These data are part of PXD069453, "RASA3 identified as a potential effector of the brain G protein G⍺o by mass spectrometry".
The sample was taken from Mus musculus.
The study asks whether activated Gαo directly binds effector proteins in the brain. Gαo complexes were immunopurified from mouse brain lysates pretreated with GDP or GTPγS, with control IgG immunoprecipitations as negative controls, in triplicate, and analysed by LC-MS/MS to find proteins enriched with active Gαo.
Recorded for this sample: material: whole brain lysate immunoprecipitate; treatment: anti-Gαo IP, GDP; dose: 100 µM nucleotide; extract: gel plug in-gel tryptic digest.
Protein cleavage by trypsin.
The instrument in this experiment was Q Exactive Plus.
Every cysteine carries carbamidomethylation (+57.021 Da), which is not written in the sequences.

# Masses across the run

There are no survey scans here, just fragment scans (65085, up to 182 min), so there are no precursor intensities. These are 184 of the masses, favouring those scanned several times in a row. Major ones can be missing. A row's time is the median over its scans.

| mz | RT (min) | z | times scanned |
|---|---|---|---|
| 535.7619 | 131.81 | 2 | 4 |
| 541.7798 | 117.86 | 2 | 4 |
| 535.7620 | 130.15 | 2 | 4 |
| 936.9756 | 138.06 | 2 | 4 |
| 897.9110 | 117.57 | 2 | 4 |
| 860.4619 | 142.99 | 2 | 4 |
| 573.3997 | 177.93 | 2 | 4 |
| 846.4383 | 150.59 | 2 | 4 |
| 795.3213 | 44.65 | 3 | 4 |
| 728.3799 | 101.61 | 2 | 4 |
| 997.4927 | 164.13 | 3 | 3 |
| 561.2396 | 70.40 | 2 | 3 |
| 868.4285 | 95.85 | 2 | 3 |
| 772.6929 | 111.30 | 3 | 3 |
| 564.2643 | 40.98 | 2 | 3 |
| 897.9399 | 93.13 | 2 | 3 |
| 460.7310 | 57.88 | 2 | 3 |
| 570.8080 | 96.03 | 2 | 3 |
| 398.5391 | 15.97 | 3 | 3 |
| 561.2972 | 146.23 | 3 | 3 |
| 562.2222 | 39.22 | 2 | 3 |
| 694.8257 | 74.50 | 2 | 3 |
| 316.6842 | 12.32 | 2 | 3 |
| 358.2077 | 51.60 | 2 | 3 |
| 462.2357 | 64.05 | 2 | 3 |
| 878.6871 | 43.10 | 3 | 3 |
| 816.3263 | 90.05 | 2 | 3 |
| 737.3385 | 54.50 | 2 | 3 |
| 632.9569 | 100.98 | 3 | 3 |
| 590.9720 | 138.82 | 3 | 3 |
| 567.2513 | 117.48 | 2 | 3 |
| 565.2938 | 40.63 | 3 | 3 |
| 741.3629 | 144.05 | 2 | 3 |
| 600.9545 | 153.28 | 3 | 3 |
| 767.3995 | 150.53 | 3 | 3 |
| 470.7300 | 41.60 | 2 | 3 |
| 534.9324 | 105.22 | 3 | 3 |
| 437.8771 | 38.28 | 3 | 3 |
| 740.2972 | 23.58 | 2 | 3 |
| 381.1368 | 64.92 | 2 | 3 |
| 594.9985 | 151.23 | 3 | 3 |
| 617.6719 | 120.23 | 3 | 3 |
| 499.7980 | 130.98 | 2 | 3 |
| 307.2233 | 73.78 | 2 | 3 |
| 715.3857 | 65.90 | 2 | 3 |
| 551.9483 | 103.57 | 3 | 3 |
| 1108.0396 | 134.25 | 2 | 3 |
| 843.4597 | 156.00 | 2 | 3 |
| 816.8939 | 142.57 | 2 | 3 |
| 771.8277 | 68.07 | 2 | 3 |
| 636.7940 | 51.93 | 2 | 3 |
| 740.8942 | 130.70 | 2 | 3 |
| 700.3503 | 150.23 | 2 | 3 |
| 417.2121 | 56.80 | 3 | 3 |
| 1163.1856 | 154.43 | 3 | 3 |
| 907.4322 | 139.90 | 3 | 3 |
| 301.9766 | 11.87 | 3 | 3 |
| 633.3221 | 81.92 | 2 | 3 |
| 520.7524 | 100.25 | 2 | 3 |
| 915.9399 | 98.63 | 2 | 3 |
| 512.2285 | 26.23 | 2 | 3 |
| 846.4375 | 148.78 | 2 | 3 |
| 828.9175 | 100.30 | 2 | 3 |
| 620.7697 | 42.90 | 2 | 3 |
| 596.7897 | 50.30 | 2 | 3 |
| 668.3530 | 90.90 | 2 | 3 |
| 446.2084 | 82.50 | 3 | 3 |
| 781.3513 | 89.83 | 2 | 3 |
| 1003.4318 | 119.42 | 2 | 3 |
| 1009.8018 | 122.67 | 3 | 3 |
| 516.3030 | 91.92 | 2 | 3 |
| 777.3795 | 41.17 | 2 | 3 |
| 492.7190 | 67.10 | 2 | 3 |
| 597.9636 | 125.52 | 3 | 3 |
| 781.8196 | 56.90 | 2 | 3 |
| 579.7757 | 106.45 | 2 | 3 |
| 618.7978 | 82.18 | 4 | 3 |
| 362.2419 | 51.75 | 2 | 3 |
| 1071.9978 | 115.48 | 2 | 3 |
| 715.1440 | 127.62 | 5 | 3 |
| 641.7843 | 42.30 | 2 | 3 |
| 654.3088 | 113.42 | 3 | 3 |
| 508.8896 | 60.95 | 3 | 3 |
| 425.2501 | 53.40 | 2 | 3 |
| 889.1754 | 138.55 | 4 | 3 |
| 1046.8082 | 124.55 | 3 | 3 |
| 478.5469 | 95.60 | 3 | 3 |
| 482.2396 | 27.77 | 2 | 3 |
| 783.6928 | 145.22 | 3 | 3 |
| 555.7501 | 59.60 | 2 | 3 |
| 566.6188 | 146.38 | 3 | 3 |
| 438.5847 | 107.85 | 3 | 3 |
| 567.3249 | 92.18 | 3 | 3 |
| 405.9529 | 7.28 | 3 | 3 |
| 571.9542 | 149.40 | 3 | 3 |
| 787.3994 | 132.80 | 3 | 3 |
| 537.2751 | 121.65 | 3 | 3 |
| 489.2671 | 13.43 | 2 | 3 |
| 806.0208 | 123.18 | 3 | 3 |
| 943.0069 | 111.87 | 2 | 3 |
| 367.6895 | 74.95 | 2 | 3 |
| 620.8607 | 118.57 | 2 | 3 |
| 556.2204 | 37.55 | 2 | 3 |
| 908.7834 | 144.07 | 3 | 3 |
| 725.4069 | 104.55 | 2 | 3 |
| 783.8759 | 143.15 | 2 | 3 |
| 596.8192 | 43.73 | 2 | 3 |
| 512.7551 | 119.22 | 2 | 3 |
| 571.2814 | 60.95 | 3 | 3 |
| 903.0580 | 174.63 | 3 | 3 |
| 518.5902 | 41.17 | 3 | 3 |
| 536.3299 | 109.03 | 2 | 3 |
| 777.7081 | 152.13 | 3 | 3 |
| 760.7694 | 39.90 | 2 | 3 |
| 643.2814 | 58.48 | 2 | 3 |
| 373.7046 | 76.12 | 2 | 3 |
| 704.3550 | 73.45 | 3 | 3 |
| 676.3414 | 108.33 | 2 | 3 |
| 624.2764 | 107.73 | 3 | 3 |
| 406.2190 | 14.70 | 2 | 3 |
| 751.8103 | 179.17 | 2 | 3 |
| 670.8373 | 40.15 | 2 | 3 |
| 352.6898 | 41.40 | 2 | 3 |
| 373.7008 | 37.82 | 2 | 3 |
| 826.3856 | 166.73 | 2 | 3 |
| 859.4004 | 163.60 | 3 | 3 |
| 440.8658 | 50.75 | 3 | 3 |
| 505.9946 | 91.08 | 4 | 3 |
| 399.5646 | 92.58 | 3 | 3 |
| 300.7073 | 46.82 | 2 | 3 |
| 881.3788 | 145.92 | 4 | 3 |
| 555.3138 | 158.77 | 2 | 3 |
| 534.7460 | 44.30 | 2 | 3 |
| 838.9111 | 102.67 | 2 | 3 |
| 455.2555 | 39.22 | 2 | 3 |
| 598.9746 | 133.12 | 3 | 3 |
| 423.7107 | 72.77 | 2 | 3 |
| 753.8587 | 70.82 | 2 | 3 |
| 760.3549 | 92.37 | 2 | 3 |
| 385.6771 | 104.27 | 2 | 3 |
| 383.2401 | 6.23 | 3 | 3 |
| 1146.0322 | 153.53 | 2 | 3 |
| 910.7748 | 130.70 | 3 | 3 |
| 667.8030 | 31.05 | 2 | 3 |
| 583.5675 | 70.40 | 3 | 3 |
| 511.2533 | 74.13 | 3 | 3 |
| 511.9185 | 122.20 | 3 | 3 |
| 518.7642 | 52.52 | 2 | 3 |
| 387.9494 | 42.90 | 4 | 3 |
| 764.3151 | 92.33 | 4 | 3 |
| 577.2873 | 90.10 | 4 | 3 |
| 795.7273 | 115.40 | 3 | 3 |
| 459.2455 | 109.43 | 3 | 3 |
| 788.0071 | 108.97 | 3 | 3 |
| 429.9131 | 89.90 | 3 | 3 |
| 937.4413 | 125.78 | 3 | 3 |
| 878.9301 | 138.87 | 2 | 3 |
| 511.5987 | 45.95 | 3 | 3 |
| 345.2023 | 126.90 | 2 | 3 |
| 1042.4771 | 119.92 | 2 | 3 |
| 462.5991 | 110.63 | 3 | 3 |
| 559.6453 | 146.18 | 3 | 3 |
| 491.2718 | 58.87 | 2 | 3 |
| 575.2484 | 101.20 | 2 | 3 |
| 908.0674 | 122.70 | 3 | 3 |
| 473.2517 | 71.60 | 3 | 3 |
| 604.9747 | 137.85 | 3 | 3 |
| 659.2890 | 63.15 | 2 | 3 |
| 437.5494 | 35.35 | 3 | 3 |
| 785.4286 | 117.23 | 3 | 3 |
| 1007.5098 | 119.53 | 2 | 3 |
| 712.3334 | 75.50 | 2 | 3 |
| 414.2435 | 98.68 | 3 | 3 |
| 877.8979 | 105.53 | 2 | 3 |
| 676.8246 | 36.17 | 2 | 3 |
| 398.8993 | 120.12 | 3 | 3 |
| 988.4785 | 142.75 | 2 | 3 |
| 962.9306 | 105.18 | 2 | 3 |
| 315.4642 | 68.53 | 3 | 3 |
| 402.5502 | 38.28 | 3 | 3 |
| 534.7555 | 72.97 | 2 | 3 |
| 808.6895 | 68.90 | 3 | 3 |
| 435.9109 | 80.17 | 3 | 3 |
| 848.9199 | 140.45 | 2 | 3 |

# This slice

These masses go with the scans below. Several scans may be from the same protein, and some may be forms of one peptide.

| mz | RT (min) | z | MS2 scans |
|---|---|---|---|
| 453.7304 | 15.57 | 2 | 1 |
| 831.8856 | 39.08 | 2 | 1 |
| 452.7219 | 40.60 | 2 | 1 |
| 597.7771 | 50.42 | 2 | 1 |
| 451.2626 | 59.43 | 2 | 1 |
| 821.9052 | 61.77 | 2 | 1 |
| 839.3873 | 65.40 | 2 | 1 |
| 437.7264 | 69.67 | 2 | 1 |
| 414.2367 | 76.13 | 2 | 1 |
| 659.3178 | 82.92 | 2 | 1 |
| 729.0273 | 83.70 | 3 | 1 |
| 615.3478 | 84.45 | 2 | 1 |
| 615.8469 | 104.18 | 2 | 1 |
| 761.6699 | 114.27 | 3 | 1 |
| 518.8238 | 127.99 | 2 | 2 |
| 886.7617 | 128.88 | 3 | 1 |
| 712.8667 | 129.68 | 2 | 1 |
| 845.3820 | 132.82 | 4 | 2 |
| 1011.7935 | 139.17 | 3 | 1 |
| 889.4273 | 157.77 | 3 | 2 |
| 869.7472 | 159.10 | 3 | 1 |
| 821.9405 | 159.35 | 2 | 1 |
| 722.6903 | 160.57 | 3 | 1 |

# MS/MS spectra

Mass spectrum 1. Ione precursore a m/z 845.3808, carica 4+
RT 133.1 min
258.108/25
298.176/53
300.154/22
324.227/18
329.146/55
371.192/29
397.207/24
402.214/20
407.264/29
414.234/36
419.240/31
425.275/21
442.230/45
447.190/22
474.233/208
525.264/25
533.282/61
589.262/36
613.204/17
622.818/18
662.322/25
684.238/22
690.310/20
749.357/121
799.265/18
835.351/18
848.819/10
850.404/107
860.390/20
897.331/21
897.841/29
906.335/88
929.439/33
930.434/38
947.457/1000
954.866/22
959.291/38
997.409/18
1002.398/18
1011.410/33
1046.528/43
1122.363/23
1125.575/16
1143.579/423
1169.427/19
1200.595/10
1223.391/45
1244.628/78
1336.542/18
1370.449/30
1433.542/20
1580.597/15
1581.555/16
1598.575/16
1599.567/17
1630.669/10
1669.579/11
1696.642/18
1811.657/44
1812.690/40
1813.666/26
Proposed sequence: AAADLM[+15.9949]TYCDAHACEDPLITPVPTSENPFR (99%)
Identified fragments: 947.457 y8 | 1143.579 y10 | 474.233 y8²⁺ | 749.357 y6 | 850.404 y7 | 906.335 b16²⁺ | 1244.628 y11 | 533.282 y4 | 329.146 b4 | 298.176 internal-TPV | 442.230 b5 | 1811.657 b16 | 1046.528 y9 | 930.434 y8-NH3 | 414.234 a5 | 589.262 b6 | 929.439 y8-H2O | 1011.410 b18²⁺ | 419.240 y3 | 371.192 internal-AADL | 258.108 internal-AAD | 662.322 y5 | 525.264 b6-CH4SO | 447.190 internal-ADLM[+15.9949] | 300.154 internal-ADL | 954.866 b17²⁺ | 897.331 b16-H2O²⁺ | 425.275 internal-PLIT | 690.310 b7 | 402.214 y3-NH3 | 622.818 y11²⁺ | 1696.642 b15 | 324.227 internal-PLI | 1002.398 b18-H2O²⁺ | 1336.542 b12 | 1125.575 y10-H2O | 848.819 b15²⁺

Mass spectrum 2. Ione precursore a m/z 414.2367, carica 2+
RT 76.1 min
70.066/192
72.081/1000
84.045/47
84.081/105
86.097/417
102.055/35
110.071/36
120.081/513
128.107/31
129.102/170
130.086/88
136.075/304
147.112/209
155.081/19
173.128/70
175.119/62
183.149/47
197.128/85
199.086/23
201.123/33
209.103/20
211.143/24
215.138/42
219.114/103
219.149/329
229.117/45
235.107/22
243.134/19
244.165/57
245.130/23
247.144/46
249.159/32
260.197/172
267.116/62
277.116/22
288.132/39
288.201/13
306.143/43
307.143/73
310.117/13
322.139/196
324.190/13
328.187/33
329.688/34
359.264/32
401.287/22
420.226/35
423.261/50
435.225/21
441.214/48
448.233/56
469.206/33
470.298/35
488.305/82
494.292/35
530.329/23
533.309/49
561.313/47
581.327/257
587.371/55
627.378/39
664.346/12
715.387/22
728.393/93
Proposed sequence: VFSAYIK (99%)
Identified fragments: 72.081 imm(V) | 120.081 imm(F) | 86.097 imm(L/I) | 219.149 a2 | 136.075 imm(Y) | 581.327 y5 | 147.112 y1 | 322.139 internal-SAY | 260.197 y2 | 129.102 y1-H2O | 84.081 imm(K-NH3) | 728.393 y6 | 130.086 y1-NH3 | 423.261 y3 | 247.144 b2 | 306.143 internal-FSA | 288.132 internal-FSA-H2O | 494.292 y4 | 469.206 internal-FSAY | 235.107 internal-FS | 435.225 internal-SAYI

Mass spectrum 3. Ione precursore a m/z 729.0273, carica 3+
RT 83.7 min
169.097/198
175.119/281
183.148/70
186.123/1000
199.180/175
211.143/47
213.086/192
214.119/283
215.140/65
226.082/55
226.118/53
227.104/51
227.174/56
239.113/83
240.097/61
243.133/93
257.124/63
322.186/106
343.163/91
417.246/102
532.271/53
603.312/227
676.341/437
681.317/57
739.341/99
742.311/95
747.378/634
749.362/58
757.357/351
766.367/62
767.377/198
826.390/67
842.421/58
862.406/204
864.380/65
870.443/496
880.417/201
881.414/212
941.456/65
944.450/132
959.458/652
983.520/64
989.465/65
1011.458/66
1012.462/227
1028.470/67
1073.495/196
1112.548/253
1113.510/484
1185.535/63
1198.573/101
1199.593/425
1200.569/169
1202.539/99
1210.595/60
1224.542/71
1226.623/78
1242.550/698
Proposed sequence: QRQENTIIENPDAPQEFR (95%)
Identified fragments: 959.458 y8 | 747.378 y6 | 870.443 b7 | 676.341 y5 | 757.357 b6 | 175.119 y1 | 862.406 y7 | 1073.495 y9 | 322.186 y2 | 739.341 b6-H2O | 1202.539 y10 | 1226.623 b10 | 941.456 y8-H2O | 983.520 b8 | 226.118 y3²⁺

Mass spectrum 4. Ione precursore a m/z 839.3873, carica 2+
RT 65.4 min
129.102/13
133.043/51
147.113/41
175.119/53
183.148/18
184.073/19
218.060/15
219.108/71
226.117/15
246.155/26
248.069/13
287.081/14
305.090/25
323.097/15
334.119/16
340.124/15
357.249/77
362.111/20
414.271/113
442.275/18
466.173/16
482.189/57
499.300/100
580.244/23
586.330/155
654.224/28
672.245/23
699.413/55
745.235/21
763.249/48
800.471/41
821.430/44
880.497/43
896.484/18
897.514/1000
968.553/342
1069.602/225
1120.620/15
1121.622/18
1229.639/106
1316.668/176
Proposed sequence: GSGCSCTAPTLSGPVAR (99%)
Identified fragments: 897.514 y9 | 968.553 y10 | 1069.602 y11 | 1316.668 y13 | 586.330 y6 | 1229.639 y12 | 499.300 y5 | 699.413 y7 | 175.119 y1 | 133.043 imm(C(cam)) | 763.249 b8-H2O | 880.497 y9-NH3 | 800.471 y8 | 246.155 y2 | 305.090 internal-SGC | 362.111 b4 | 184.073 b3-H2O | 442.275 y4 | 334.119 a4 | 218.060 internal-GC | 287.081 internal-SGC-H2O | 248.069 internal-CS

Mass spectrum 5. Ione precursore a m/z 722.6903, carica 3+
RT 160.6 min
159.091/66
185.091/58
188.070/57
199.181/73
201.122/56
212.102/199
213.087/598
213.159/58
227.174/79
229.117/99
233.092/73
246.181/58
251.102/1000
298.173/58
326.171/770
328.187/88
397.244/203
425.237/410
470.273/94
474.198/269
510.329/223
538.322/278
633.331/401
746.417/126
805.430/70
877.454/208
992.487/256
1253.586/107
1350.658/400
Proposed sequence: DYPDLVLPNFDMLYSHVK (90%)
Identified fragments: 251.102 a2 | 326.171 internal-PDL | 213.087 internal-PD | 425.237 internal-PDLV | 633.331 y5 | 1350.658 y11 | 538.322 internal-PDLVL | 474.198 internal-PNFD | 992.487 y8 | 877.454 y7 | 212.102 internal-PN | 746.417 y6 | 1253.586 y10 | 229.117 internal-DL | 470.273 y4 | 328.187 internal-DLV | 246.181 y2 | 213.159 internal-LV | 185.091 internal-PD-CO | 201.122 internal-DL-CO

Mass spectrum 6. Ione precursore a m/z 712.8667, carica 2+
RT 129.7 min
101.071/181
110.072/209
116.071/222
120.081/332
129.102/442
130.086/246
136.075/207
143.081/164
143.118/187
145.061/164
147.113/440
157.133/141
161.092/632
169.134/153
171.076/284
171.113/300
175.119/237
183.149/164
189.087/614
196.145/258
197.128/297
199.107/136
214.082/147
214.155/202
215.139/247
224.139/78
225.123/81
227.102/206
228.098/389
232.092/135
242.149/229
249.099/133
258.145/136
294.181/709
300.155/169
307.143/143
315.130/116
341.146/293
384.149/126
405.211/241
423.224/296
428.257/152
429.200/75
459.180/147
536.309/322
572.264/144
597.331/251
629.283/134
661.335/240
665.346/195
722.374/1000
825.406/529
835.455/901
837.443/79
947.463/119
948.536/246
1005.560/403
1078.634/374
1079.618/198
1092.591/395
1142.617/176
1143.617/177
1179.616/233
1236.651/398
Proposed sequence: TSGSSGLLGEIEFK (99%)
Identified fragments: 722.374 y6 | 835.455 y7 | 294.181 y2 | 161.092 a2 | 189.087 b2 | 129.102 y1-H2O | 147.113 y1 | 1005.560 y9 | 1236.651 y12 | 1092.591 y10 | 228.098 b3-H2O | 120.081 imm(F) | 536.309 y4 | 171.113 internal-GL | 423.224 y3 | 171.076 b2-H2O | 130.086 y1-NH3 | 948.536 y8 | 405.211 y3-H2O | 1179.616 y11 | 665.346 y5 | 143.118 internal-GL-CO | 300.155 internal-LGE | 145.061 internal-SG | 214.082 internal-SGS-H2O | 459.180 b6-H2O | 572.264 b7-H2O | 258.145 internal-SGL | 232.092 internal-SGS | 315.130 b4-H2O | 429.200 internal-GEIE

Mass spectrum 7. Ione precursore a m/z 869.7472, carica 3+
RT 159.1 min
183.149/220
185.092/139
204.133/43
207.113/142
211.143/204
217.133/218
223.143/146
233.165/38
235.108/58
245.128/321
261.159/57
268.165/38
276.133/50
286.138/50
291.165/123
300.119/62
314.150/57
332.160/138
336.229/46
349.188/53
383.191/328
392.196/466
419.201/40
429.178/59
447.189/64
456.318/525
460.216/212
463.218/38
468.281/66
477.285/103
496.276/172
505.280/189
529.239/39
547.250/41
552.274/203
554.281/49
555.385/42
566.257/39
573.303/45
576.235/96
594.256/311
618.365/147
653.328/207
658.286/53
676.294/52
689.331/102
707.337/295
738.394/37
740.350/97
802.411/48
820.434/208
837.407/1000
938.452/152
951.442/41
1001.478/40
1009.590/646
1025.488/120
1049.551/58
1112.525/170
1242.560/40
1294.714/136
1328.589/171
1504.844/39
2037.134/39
Proposed sequence: SDPFFILPSFQSESSTPSTGGFSGK (99%)
Identified fragments: 837.407 y9 | 392.196 internal-PFF | 594.256 b5 | 707.337 b6 | 460.216 internal-PSFQ | 820.434 b7 | 653.328 y7 | 552.274 y6 | 505.280 internal-PFFI | 1328.589 y14 | 1112.525 y12 | 938.452 y10 | 618.365 internal-PFFIL | 332.160 internal-PSF | 291.165 y3 | 1025.488 y11 | 689.331 b6-H2O | 740.350 y8 | 576.235 b5-H2O | 447.189 b4 | 300.119 b3 | 429.178 b4-H2O | 314.150 internal-PSF-H2O | 676.294 internal-PSFQSE | 286.138 internal-STP | 802.411 b7-H2O | 204.133 y2 | 547.250 internal-PSFQS | 419.201 y9²⁺ | 566.257 a5

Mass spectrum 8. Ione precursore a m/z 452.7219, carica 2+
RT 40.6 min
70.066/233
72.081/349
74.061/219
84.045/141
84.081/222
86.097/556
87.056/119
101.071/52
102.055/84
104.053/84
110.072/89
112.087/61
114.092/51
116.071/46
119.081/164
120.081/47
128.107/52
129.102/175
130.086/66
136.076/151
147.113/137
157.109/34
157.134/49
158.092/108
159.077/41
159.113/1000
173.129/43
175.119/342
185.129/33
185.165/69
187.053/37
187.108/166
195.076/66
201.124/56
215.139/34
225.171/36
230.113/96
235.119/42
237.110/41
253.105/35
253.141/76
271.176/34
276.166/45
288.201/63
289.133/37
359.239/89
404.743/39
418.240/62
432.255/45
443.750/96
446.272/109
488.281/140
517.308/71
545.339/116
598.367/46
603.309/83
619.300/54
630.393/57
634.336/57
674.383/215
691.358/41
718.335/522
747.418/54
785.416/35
Proposed sequence: SVDDEALR (99%)
Identified fragments: 159.113 a2 | 86.097 imm(L/I) | 718.335 y6 | 72.081 imm(V) | 175.119 y1 | 187.108 b2 | 84.045 imm(E-H2O) | 488.281 y4 | 158.092 y1-NH3 | 359.239 y3 | 102.055 imm(E) | 603.309 y5 | 288.201 y2 | 112.087 imm(R-NH3) | 157.134 internal-AL-CO | 157.109 y1-H2O | 271.176 y2-NH3 | 185.129 internal-AL

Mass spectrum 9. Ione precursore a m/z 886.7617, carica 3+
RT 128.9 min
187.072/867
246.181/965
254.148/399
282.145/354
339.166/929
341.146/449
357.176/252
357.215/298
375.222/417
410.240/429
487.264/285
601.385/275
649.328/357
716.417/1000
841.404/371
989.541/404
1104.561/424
Proposed sequence: EGLGVNEVHYVDNQDCIDLIEVK (90%)
Identified fragments: 716.417 y6 | 246.181 y2 | 339.166 b4-H2O | 187.072 b2 | 1104.561 y9 | 375.222 y3 | 989.541 y8 | 282.145 b3-H2O | 357.215 y3-H2O | 601.385 y5 | 357.176 b4

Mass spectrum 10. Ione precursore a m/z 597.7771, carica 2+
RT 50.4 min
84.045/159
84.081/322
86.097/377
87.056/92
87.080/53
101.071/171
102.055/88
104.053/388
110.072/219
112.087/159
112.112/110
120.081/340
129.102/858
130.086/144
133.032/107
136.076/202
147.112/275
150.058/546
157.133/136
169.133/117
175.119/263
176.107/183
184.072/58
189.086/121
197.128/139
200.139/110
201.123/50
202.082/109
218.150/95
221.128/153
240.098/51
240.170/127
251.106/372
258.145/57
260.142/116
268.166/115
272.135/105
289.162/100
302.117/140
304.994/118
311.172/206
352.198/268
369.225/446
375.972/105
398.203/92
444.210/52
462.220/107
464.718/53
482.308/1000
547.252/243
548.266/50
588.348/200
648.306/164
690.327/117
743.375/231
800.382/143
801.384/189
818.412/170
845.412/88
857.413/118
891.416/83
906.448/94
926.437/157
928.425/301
Proposed sequence: MKGETPVNSTM (99%)
Identified fragments: 150.058 y1 | 104.053 imm(M) | 251.106 y2 | 84.081 imm(K-NH3) | 547.252 b5 | 743.375 b7 | 648.306 y6 | 84.045 imm(E-H2O) | 926.437 b9-H2O | 857.413 b8 | 260.142 b2 | 87.056 imm(N) | 102.055 imm(E)

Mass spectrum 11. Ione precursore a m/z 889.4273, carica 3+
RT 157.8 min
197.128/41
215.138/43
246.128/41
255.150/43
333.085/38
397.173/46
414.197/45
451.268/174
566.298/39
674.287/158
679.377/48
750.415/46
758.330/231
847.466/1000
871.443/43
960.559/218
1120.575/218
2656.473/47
Proposed sequence: EIGDCVPGAGATSTDLCLPALDYLR at M+2 (90%)
Identified fragments: 847.466 y7 | 1120.575 y9 | 960.559 y8 | 451.268 y3 | 674.287 b6 | 679.377 y5 | 397.173 b4-H2O | 750.415 y6 | 215.138 a2 | 197.128 internal-VP | 566.298 y4 | 333.085 internal-GDC

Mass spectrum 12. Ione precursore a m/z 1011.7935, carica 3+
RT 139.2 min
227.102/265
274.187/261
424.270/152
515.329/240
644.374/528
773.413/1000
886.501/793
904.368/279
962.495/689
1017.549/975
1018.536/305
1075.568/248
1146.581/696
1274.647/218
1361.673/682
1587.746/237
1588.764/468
Proposed sequence: SILCGEDEIAEDNPESQEMLEEQLVR (90%)
Identified fragments: 773.413 y6 | 1017.549 y8 | 886.501 y7 | 1146.581 y9 | 1361.673 y11 | 644.374 y5 | 904.368 b8 | 227.102 internal-PE | 274.187 y2 | 515.329 y4 | 1587.746 y13 | 1274.647 y10

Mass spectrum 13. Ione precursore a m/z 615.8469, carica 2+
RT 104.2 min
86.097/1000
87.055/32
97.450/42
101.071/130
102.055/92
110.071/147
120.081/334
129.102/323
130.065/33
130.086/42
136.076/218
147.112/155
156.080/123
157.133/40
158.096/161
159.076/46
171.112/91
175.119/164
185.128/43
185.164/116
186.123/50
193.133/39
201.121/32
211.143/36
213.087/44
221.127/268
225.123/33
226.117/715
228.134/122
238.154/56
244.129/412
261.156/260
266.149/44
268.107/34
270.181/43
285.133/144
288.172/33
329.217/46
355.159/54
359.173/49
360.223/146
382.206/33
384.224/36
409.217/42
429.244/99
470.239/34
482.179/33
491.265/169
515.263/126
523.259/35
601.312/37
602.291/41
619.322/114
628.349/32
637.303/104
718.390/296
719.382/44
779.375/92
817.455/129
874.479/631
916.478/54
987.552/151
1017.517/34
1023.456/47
Proposed sequence: GSVIGVVQMVNK (99%)
Identified fragments: 86.097 imm(L/I) | 226.117 b3-H2O | 874.479 y8 | 244.129 b3 | 129.102 y1-H2O | 718.390 y6 | 261.156 y2 | 491.265 y4 | 147.112 y1 | 360.223 y3 | 101.071 imm(Q) | 817.455 y7 | 228.134 internal-VQ | 619.322 y5 | 171.112 internal-IG | 359.173 internal-VQM | 270.181 internal-VIG | 130.086 y1-NH3 | 602.291 y5-NH3 | 384.224 internal-GVVQ | 87.055 imm(N)

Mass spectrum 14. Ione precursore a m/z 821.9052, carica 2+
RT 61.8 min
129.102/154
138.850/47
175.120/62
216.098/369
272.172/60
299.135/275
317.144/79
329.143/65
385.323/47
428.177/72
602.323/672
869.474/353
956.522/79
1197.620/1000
Proposed sequence: SQTEPGSSPGIPSGVSR (90%)
Identified fragments: 1197.620 y13 | 602.323 y6 | 216.098 b2 | 869.474 y9 | 299.135 b3-H2O | 956.522 y10 | 317.144 b3 | 428.177 b4-H2O | 329.143 internal-PGSS | 175.120 y1

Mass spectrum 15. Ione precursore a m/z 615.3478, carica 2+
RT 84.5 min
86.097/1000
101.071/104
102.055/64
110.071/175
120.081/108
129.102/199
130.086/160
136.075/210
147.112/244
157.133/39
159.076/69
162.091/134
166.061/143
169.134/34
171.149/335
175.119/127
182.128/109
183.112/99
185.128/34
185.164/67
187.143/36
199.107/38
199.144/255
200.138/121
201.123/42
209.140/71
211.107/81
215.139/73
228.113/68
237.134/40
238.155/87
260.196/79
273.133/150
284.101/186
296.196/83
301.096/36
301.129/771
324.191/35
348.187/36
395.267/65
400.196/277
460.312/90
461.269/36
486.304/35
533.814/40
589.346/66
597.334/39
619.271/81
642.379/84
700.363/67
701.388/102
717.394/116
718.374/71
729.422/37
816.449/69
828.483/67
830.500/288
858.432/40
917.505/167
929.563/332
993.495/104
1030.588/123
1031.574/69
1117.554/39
Proposed sequence: YHVLQESLIK (99%)
Identified fragments: 86.097 imm(L/I) | 301.129 b2 | 929.563 y8 | 830.500 y7 | 400.196 b3 | 147.112 y1 | 136.075 imm(Y) | 129.102 y1-H2O | 110.071 imm(H) | 130.086 y1-NH3 | 273.133 a2 | 101.071 imm(Q) | 183.112 internal-SL-H2O | 460.312 y4 | 260.196 y2 | 209.140 internal-HV-CO | 102.055 imm(E) | 201.123 internal-SL | 533.814 y9²⁺ | 237.134 internal-HV

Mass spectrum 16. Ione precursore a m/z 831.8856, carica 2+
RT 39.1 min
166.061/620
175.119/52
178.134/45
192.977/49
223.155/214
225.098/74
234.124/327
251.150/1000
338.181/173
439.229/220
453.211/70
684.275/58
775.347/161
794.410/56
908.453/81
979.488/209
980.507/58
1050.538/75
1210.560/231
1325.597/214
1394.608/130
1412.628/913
Proposed sequence: IHSDCAANQQVTYR (99%)
Identified fragments: 251.150 b2 | 1412.628 y12 | 1210.560 y10 | 439.229 y3 | 1325.597 b12 | 223.155 a2 | 979.488 y8 | 338.181 b3 | 775.347 y13²⁺ | 1394.608 y12-H2O | 908.453 y7 | 1050.538 y9 | 225.098 internal-HS | 453.211 b4 | 684.275 b6 | 794.410 y6 | 175.119 y1

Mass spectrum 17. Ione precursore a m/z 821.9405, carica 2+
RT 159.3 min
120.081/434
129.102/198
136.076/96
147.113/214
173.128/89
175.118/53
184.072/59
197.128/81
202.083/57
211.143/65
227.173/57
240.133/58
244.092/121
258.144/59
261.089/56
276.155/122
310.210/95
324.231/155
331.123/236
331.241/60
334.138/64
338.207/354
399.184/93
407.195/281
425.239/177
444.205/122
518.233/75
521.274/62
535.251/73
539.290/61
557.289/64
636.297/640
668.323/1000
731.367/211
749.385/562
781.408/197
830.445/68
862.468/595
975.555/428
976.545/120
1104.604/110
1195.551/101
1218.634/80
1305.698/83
Proposed sequence: [-17.0265]-QLLSNELLLTQMEK (99%)
Identified fragments: 668.323 b6 | 636.297 y5 | 862.468 y7 | 749.385 y6 | 975.555 y8 | 338.207 b3 | 407.195 y3 | 331.123 internal-SNE | 147.113 y1 | 731.367 y6-H2O | 129.102 y1-H2O | 781.408 b7 | 425.239 b4 | 444.205 internal-LSNE | 276.155 y2 | 244.092 internal-NE | 1104.604 y9 | 310.210 a3 | 197.128 a2 | 1218.634 y10 | 535.251 y4 | 521.274 b5-H2O | 258.144 y2-H2O | 184.072 internal-SN-H2O | 202.083 internal-SN | 227.173 internal-LL | 261.089 internal-ME

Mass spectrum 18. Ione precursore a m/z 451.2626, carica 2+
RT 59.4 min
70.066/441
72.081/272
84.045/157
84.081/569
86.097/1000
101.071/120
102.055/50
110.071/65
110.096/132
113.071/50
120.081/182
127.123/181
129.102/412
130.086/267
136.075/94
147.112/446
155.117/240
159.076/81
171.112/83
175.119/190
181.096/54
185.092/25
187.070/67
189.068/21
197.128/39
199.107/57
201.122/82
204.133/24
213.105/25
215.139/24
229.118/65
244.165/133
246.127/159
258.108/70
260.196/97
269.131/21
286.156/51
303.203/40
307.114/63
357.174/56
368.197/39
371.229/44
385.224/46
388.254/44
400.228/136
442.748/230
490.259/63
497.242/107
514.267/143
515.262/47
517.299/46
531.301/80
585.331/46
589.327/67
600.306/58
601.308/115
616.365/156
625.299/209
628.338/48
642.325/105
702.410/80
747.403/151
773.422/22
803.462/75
Proposed sequence: [+26.0157]-KMVEQLK (90%)
Identified fragments: 86.097 imm(L/I) | 84.081 imm(K-NH3) | 147.112 y1 | 129.102 y1-H2O | 72.081 imm(V) | 130.086 y1-NH3 | 155.117 b1 | 442.748 parent-NH3²⁺ | 625.299 b5-NH3 | 127.123 a1 | 84.045 imm(E-H2O) | 616.365 y5 | 747.403 y6 | 514.267 b4 | 101.071 imm(Q) | 497.242 b4-NH3 | 642.325 b5 | 260.196 y2 | 201.122 internal-VE-CO | 258.108 internal-EQ | 229.118 internal-VE | 357.174 internal-VEQ | 286.156 b2 | 102.055 imm(E) | 385.224 b3 | 517.299 y4 | 371.229 y3-NH3 | 388.254 y3 | 368.197 b3-NH3 | 269.131 b2-NH3

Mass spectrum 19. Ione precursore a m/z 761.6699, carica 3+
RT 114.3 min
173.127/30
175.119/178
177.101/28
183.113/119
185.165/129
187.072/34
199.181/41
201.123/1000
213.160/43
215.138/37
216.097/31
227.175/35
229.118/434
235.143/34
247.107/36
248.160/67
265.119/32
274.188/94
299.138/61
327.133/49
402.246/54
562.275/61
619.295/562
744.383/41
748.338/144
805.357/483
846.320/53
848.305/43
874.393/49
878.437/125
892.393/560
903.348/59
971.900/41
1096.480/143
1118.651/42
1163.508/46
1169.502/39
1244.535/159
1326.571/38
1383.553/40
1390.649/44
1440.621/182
Proposed sequence: DLLGCFHGGTEGFSGEGCQVR (99%)
Identified fragments: 201.123 a2 | 619.295 y5 | 892.393 y8 | 805.357 y7 | 229.118 b2 | 1440.621 y14 | 175.119 y1 | 1244.535 b12 | 748.338 y6 | 1096.480 y10 | 274.188 y2 | 562.275 y4 | 402.246 y3 | 199.181 internal-LL-CO | 1169.502 b11-H2O | 1326.571 y12 | 227.175 internal-LL | 187.072 internal-EG | 216.097 internal-GGT

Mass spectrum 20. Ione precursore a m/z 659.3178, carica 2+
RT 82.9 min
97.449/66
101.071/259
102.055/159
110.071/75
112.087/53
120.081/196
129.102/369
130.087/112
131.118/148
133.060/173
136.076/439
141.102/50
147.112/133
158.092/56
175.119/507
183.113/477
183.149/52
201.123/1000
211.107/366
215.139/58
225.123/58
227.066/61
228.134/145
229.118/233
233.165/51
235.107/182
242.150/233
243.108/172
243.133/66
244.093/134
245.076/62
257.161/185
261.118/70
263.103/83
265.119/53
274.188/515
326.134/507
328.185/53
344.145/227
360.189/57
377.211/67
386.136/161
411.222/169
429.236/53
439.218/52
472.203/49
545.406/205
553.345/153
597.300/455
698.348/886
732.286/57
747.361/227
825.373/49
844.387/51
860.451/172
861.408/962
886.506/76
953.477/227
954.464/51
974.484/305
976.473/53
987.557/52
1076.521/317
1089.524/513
Proposed sequence: EVDLYTGYTTR (99%)
Identified fragments: 201.123 a2 | 861.408 y7 | 698.348 y6 | 1089.524 y9 | 326.134 b3-H2O | 175.119 y1 | 597.300 y5 | 136.076 imm(Y) | 211.107 b2-H2O | 974.484 y8 | 229.118 b2 | 344.145 b3 | 102.055 a1 | 377.211 y3 | 360.189 y3-NH3 | 158.092 y1-NH3 | 112.087 imm(R-NH3) | 265.119 internal-YT | 328.185 internal-VDL | 439.218 b4-H2O | 844.387 y7-NH3

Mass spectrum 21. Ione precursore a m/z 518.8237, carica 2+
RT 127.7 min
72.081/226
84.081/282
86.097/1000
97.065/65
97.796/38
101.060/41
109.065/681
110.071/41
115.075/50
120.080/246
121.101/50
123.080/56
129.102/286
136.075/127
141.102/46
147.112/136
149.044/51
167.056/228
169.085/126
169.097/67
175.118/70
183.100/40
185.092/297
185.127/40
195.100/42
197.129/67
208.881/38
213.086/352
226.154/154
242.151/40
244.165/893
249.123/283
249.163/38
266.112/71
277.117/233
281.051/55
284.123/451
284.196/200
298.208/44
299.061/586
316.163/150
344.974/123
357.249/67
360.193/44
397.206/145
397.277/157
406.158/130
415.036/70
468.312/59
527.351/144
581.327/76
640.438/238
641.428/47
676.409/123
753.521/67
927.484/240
Proposed sequence: DPALLAVIPK (99%)
Identified fragments: 86.097 imm(L/I) | 244.165 y2 | 284.123 b3 | 213.086 b2 | 185.092 a2 | 129.102 y1-H2O | 84.081 imm(K-NH3) | 640.438 y6 | 72.081 imm(V) | 284.196 internal-LAV | 397.277 internal-LLAV | 226.154 y2-H2O | 397.206 b4 | 527.351 y5 | 147.112 y1 | 581.327 b6 | 266.112 b3-H2O | 753.521 y7 | 169.097 internal-PA | 357.249 y3 | 141.102 internal-PA-CO | 185.127 internal-AL

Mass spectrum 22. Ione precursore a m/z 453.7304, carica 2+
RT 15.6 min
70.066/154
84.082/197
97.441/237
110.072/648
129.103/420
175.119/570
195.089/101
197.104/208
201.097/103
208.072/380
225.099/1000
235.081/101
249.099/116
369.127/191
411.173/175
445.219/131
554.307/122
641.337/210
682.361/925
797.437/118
Proposed sequence: SHQELHR (95%)
Identified fragments: 225.099 b2 | 682.361 y5 | 110.072 imm(H) | 175.119 y1 | 197.104 a2 | 445.219 parent-NH3²⁺ | 554.307 y4

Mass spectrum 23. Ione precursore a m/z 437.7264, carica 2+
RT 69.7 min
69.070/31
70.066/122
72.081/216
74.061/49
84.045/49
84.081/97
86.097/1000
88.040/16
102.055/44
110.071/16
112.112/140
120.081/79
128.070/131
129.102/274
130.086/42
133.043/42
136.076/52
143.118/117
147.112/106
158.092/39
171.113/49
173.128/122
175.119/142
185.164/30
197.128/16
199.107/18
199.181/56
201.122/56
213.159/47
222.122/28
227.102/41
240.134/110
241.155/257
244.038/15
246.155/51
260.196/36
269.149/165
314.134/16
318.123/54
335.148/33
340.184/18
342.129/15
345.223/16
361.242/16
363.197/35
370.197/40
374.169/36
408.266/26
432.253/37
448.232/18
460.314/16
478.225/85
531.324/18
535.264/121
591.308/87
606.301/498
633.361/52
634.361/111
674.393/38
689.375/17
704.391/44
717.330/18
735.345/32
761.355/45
Proposed sequence: [+26.0157]-IEASLCR (85%)
Identified fragments: 86.097 imm(L/I) | 606.301 y5 | 241.155 a2 | 269.149 b2 | 175.119 y1 | 112.112 a1 | 173.128 internal-SL-CO | 535.264 y4 | 201.122 internal-SL | 318.123 y2-NH3 | 84.045 imm(E-H2O) | 102.055 imm(E) | 133.043 imm(C(cam)) | 158.092 y1-NH3 | 335.148 y2 | 735.345 y6 | 717.330 y6-H2O | 340.184 b3 | 448.232 y3

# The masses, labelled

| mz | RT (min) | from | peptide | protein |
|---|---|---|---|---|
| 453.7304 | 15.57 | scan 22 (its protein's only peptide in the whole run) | SHQELHR | Fam107a (rests on one peptide) |
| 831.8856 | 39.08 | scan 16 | IHSDCAANQQVTYR | DSG1 of Homo sapiens, a contaminant |
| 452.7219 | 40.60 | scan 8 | SVDDEALR | Mtmr9 |
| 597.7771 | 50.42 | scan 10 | MKGETPVNSTM | Gng3 |
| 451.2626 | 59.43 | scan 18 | [+26.0157]-KMVEQLK | Gng3 |
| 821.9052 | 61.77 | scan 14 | SQTEPGSSPGIPSGVSR | Pdpk1 |
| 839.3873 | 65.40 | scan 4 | GSGCSCTAPTLSGPVAR | Arfgef3 |
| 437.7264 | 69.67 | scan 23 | [+26.0157]-IEASLCR | Gng3 |
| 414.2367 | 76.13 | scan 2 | VFSAYIK | Arpc1a |
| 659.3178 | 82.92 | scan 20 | EVDLYTGYTTR | Pde10a |
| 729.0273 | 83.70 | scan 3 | QRQENTIIENPDAPQEFR | Arfgef3 |
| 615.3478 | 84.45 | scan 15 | YHVLQESLIK | Mtmr9 |
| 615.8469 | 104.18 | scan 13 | GSVIGVVQMVNK | Pde10a |
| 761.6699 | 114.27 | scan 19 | DLLGCFHGGTEGFSGEGCQVR | Arfgef3 |
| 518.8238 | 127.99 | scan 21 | DPALLAVIPK | Xpo5 |
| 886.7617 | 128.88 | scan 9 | EGLGVNEVHYVDNQDCIDLIEVK | Myo6 |
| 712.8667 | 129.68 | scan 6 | TSGSSGLLGEIEFK | Arfgef3 |
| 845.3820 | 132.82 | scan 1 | AAADLM[+15.9949]TYCDAHACEDPLITPVPTSENPFR | Gng3 |
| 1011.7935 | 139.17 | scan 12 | SILCGEDEIAEDNPESQEMLEEQLVR | Xpo5 |
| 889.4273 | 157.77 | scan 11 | EIGDCVPGAGATSTDLCLPALDYLR at M+2 | Arfgef3 |
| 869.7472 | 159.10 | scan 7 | SDPFFILPSFQSESSTPSTGGFSGK | Arfgef3 |
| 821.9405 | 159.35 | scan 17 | [-17.0265]-QLLSNELLLTQMEK | Xpo5 |
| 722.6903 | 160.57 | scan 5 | DYPDLVLPNFDMLYSHVK | Xpo5 |

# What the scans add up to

- Scans 1, 10, 18 and 23: 4 peptides of Guanine nucleotide-binding protein G(I)/G(S)/G(O) subunit gamma-3 (Gng3, P63216). These scans cover residues 1-11, 18-31 and 37-66 of its 75 residues.
- Scans 3, 4, 6, 7, 11 and 19: 6 peptides of Brefeldin A-inhibited guanine nucleotide-exchange protein 3 (Arfgef3, Q3UGY8). These scans cover residues 176-193, 304-320, 1042-1055, 1367-1391, 1619-1639 and 1929-1953 of its 2170 residues.
- Scans 5, 12, 17 and 21: 4 peptides of Exportin-5 (Xpo5, Q924C1). These scans cover residues 387-396, 614-645 and 938-963 of its 1204 residues.
- Scans 8 and 15: 2 peptides of Myotubularin-related protein 9 (Mtmr9, Q9Z2D0). These scans cover residues 167-174 and 271-280 of its 545 residues.
- Scans 13 and 20: 2 peptides of cAMP and cAMP-inhibited cGMP 3',5'-cyclic phosphodiesterase 10A (Pde10a, Q8CA95). These scans cover residues 359-369 and 380-391 of its 790 residues.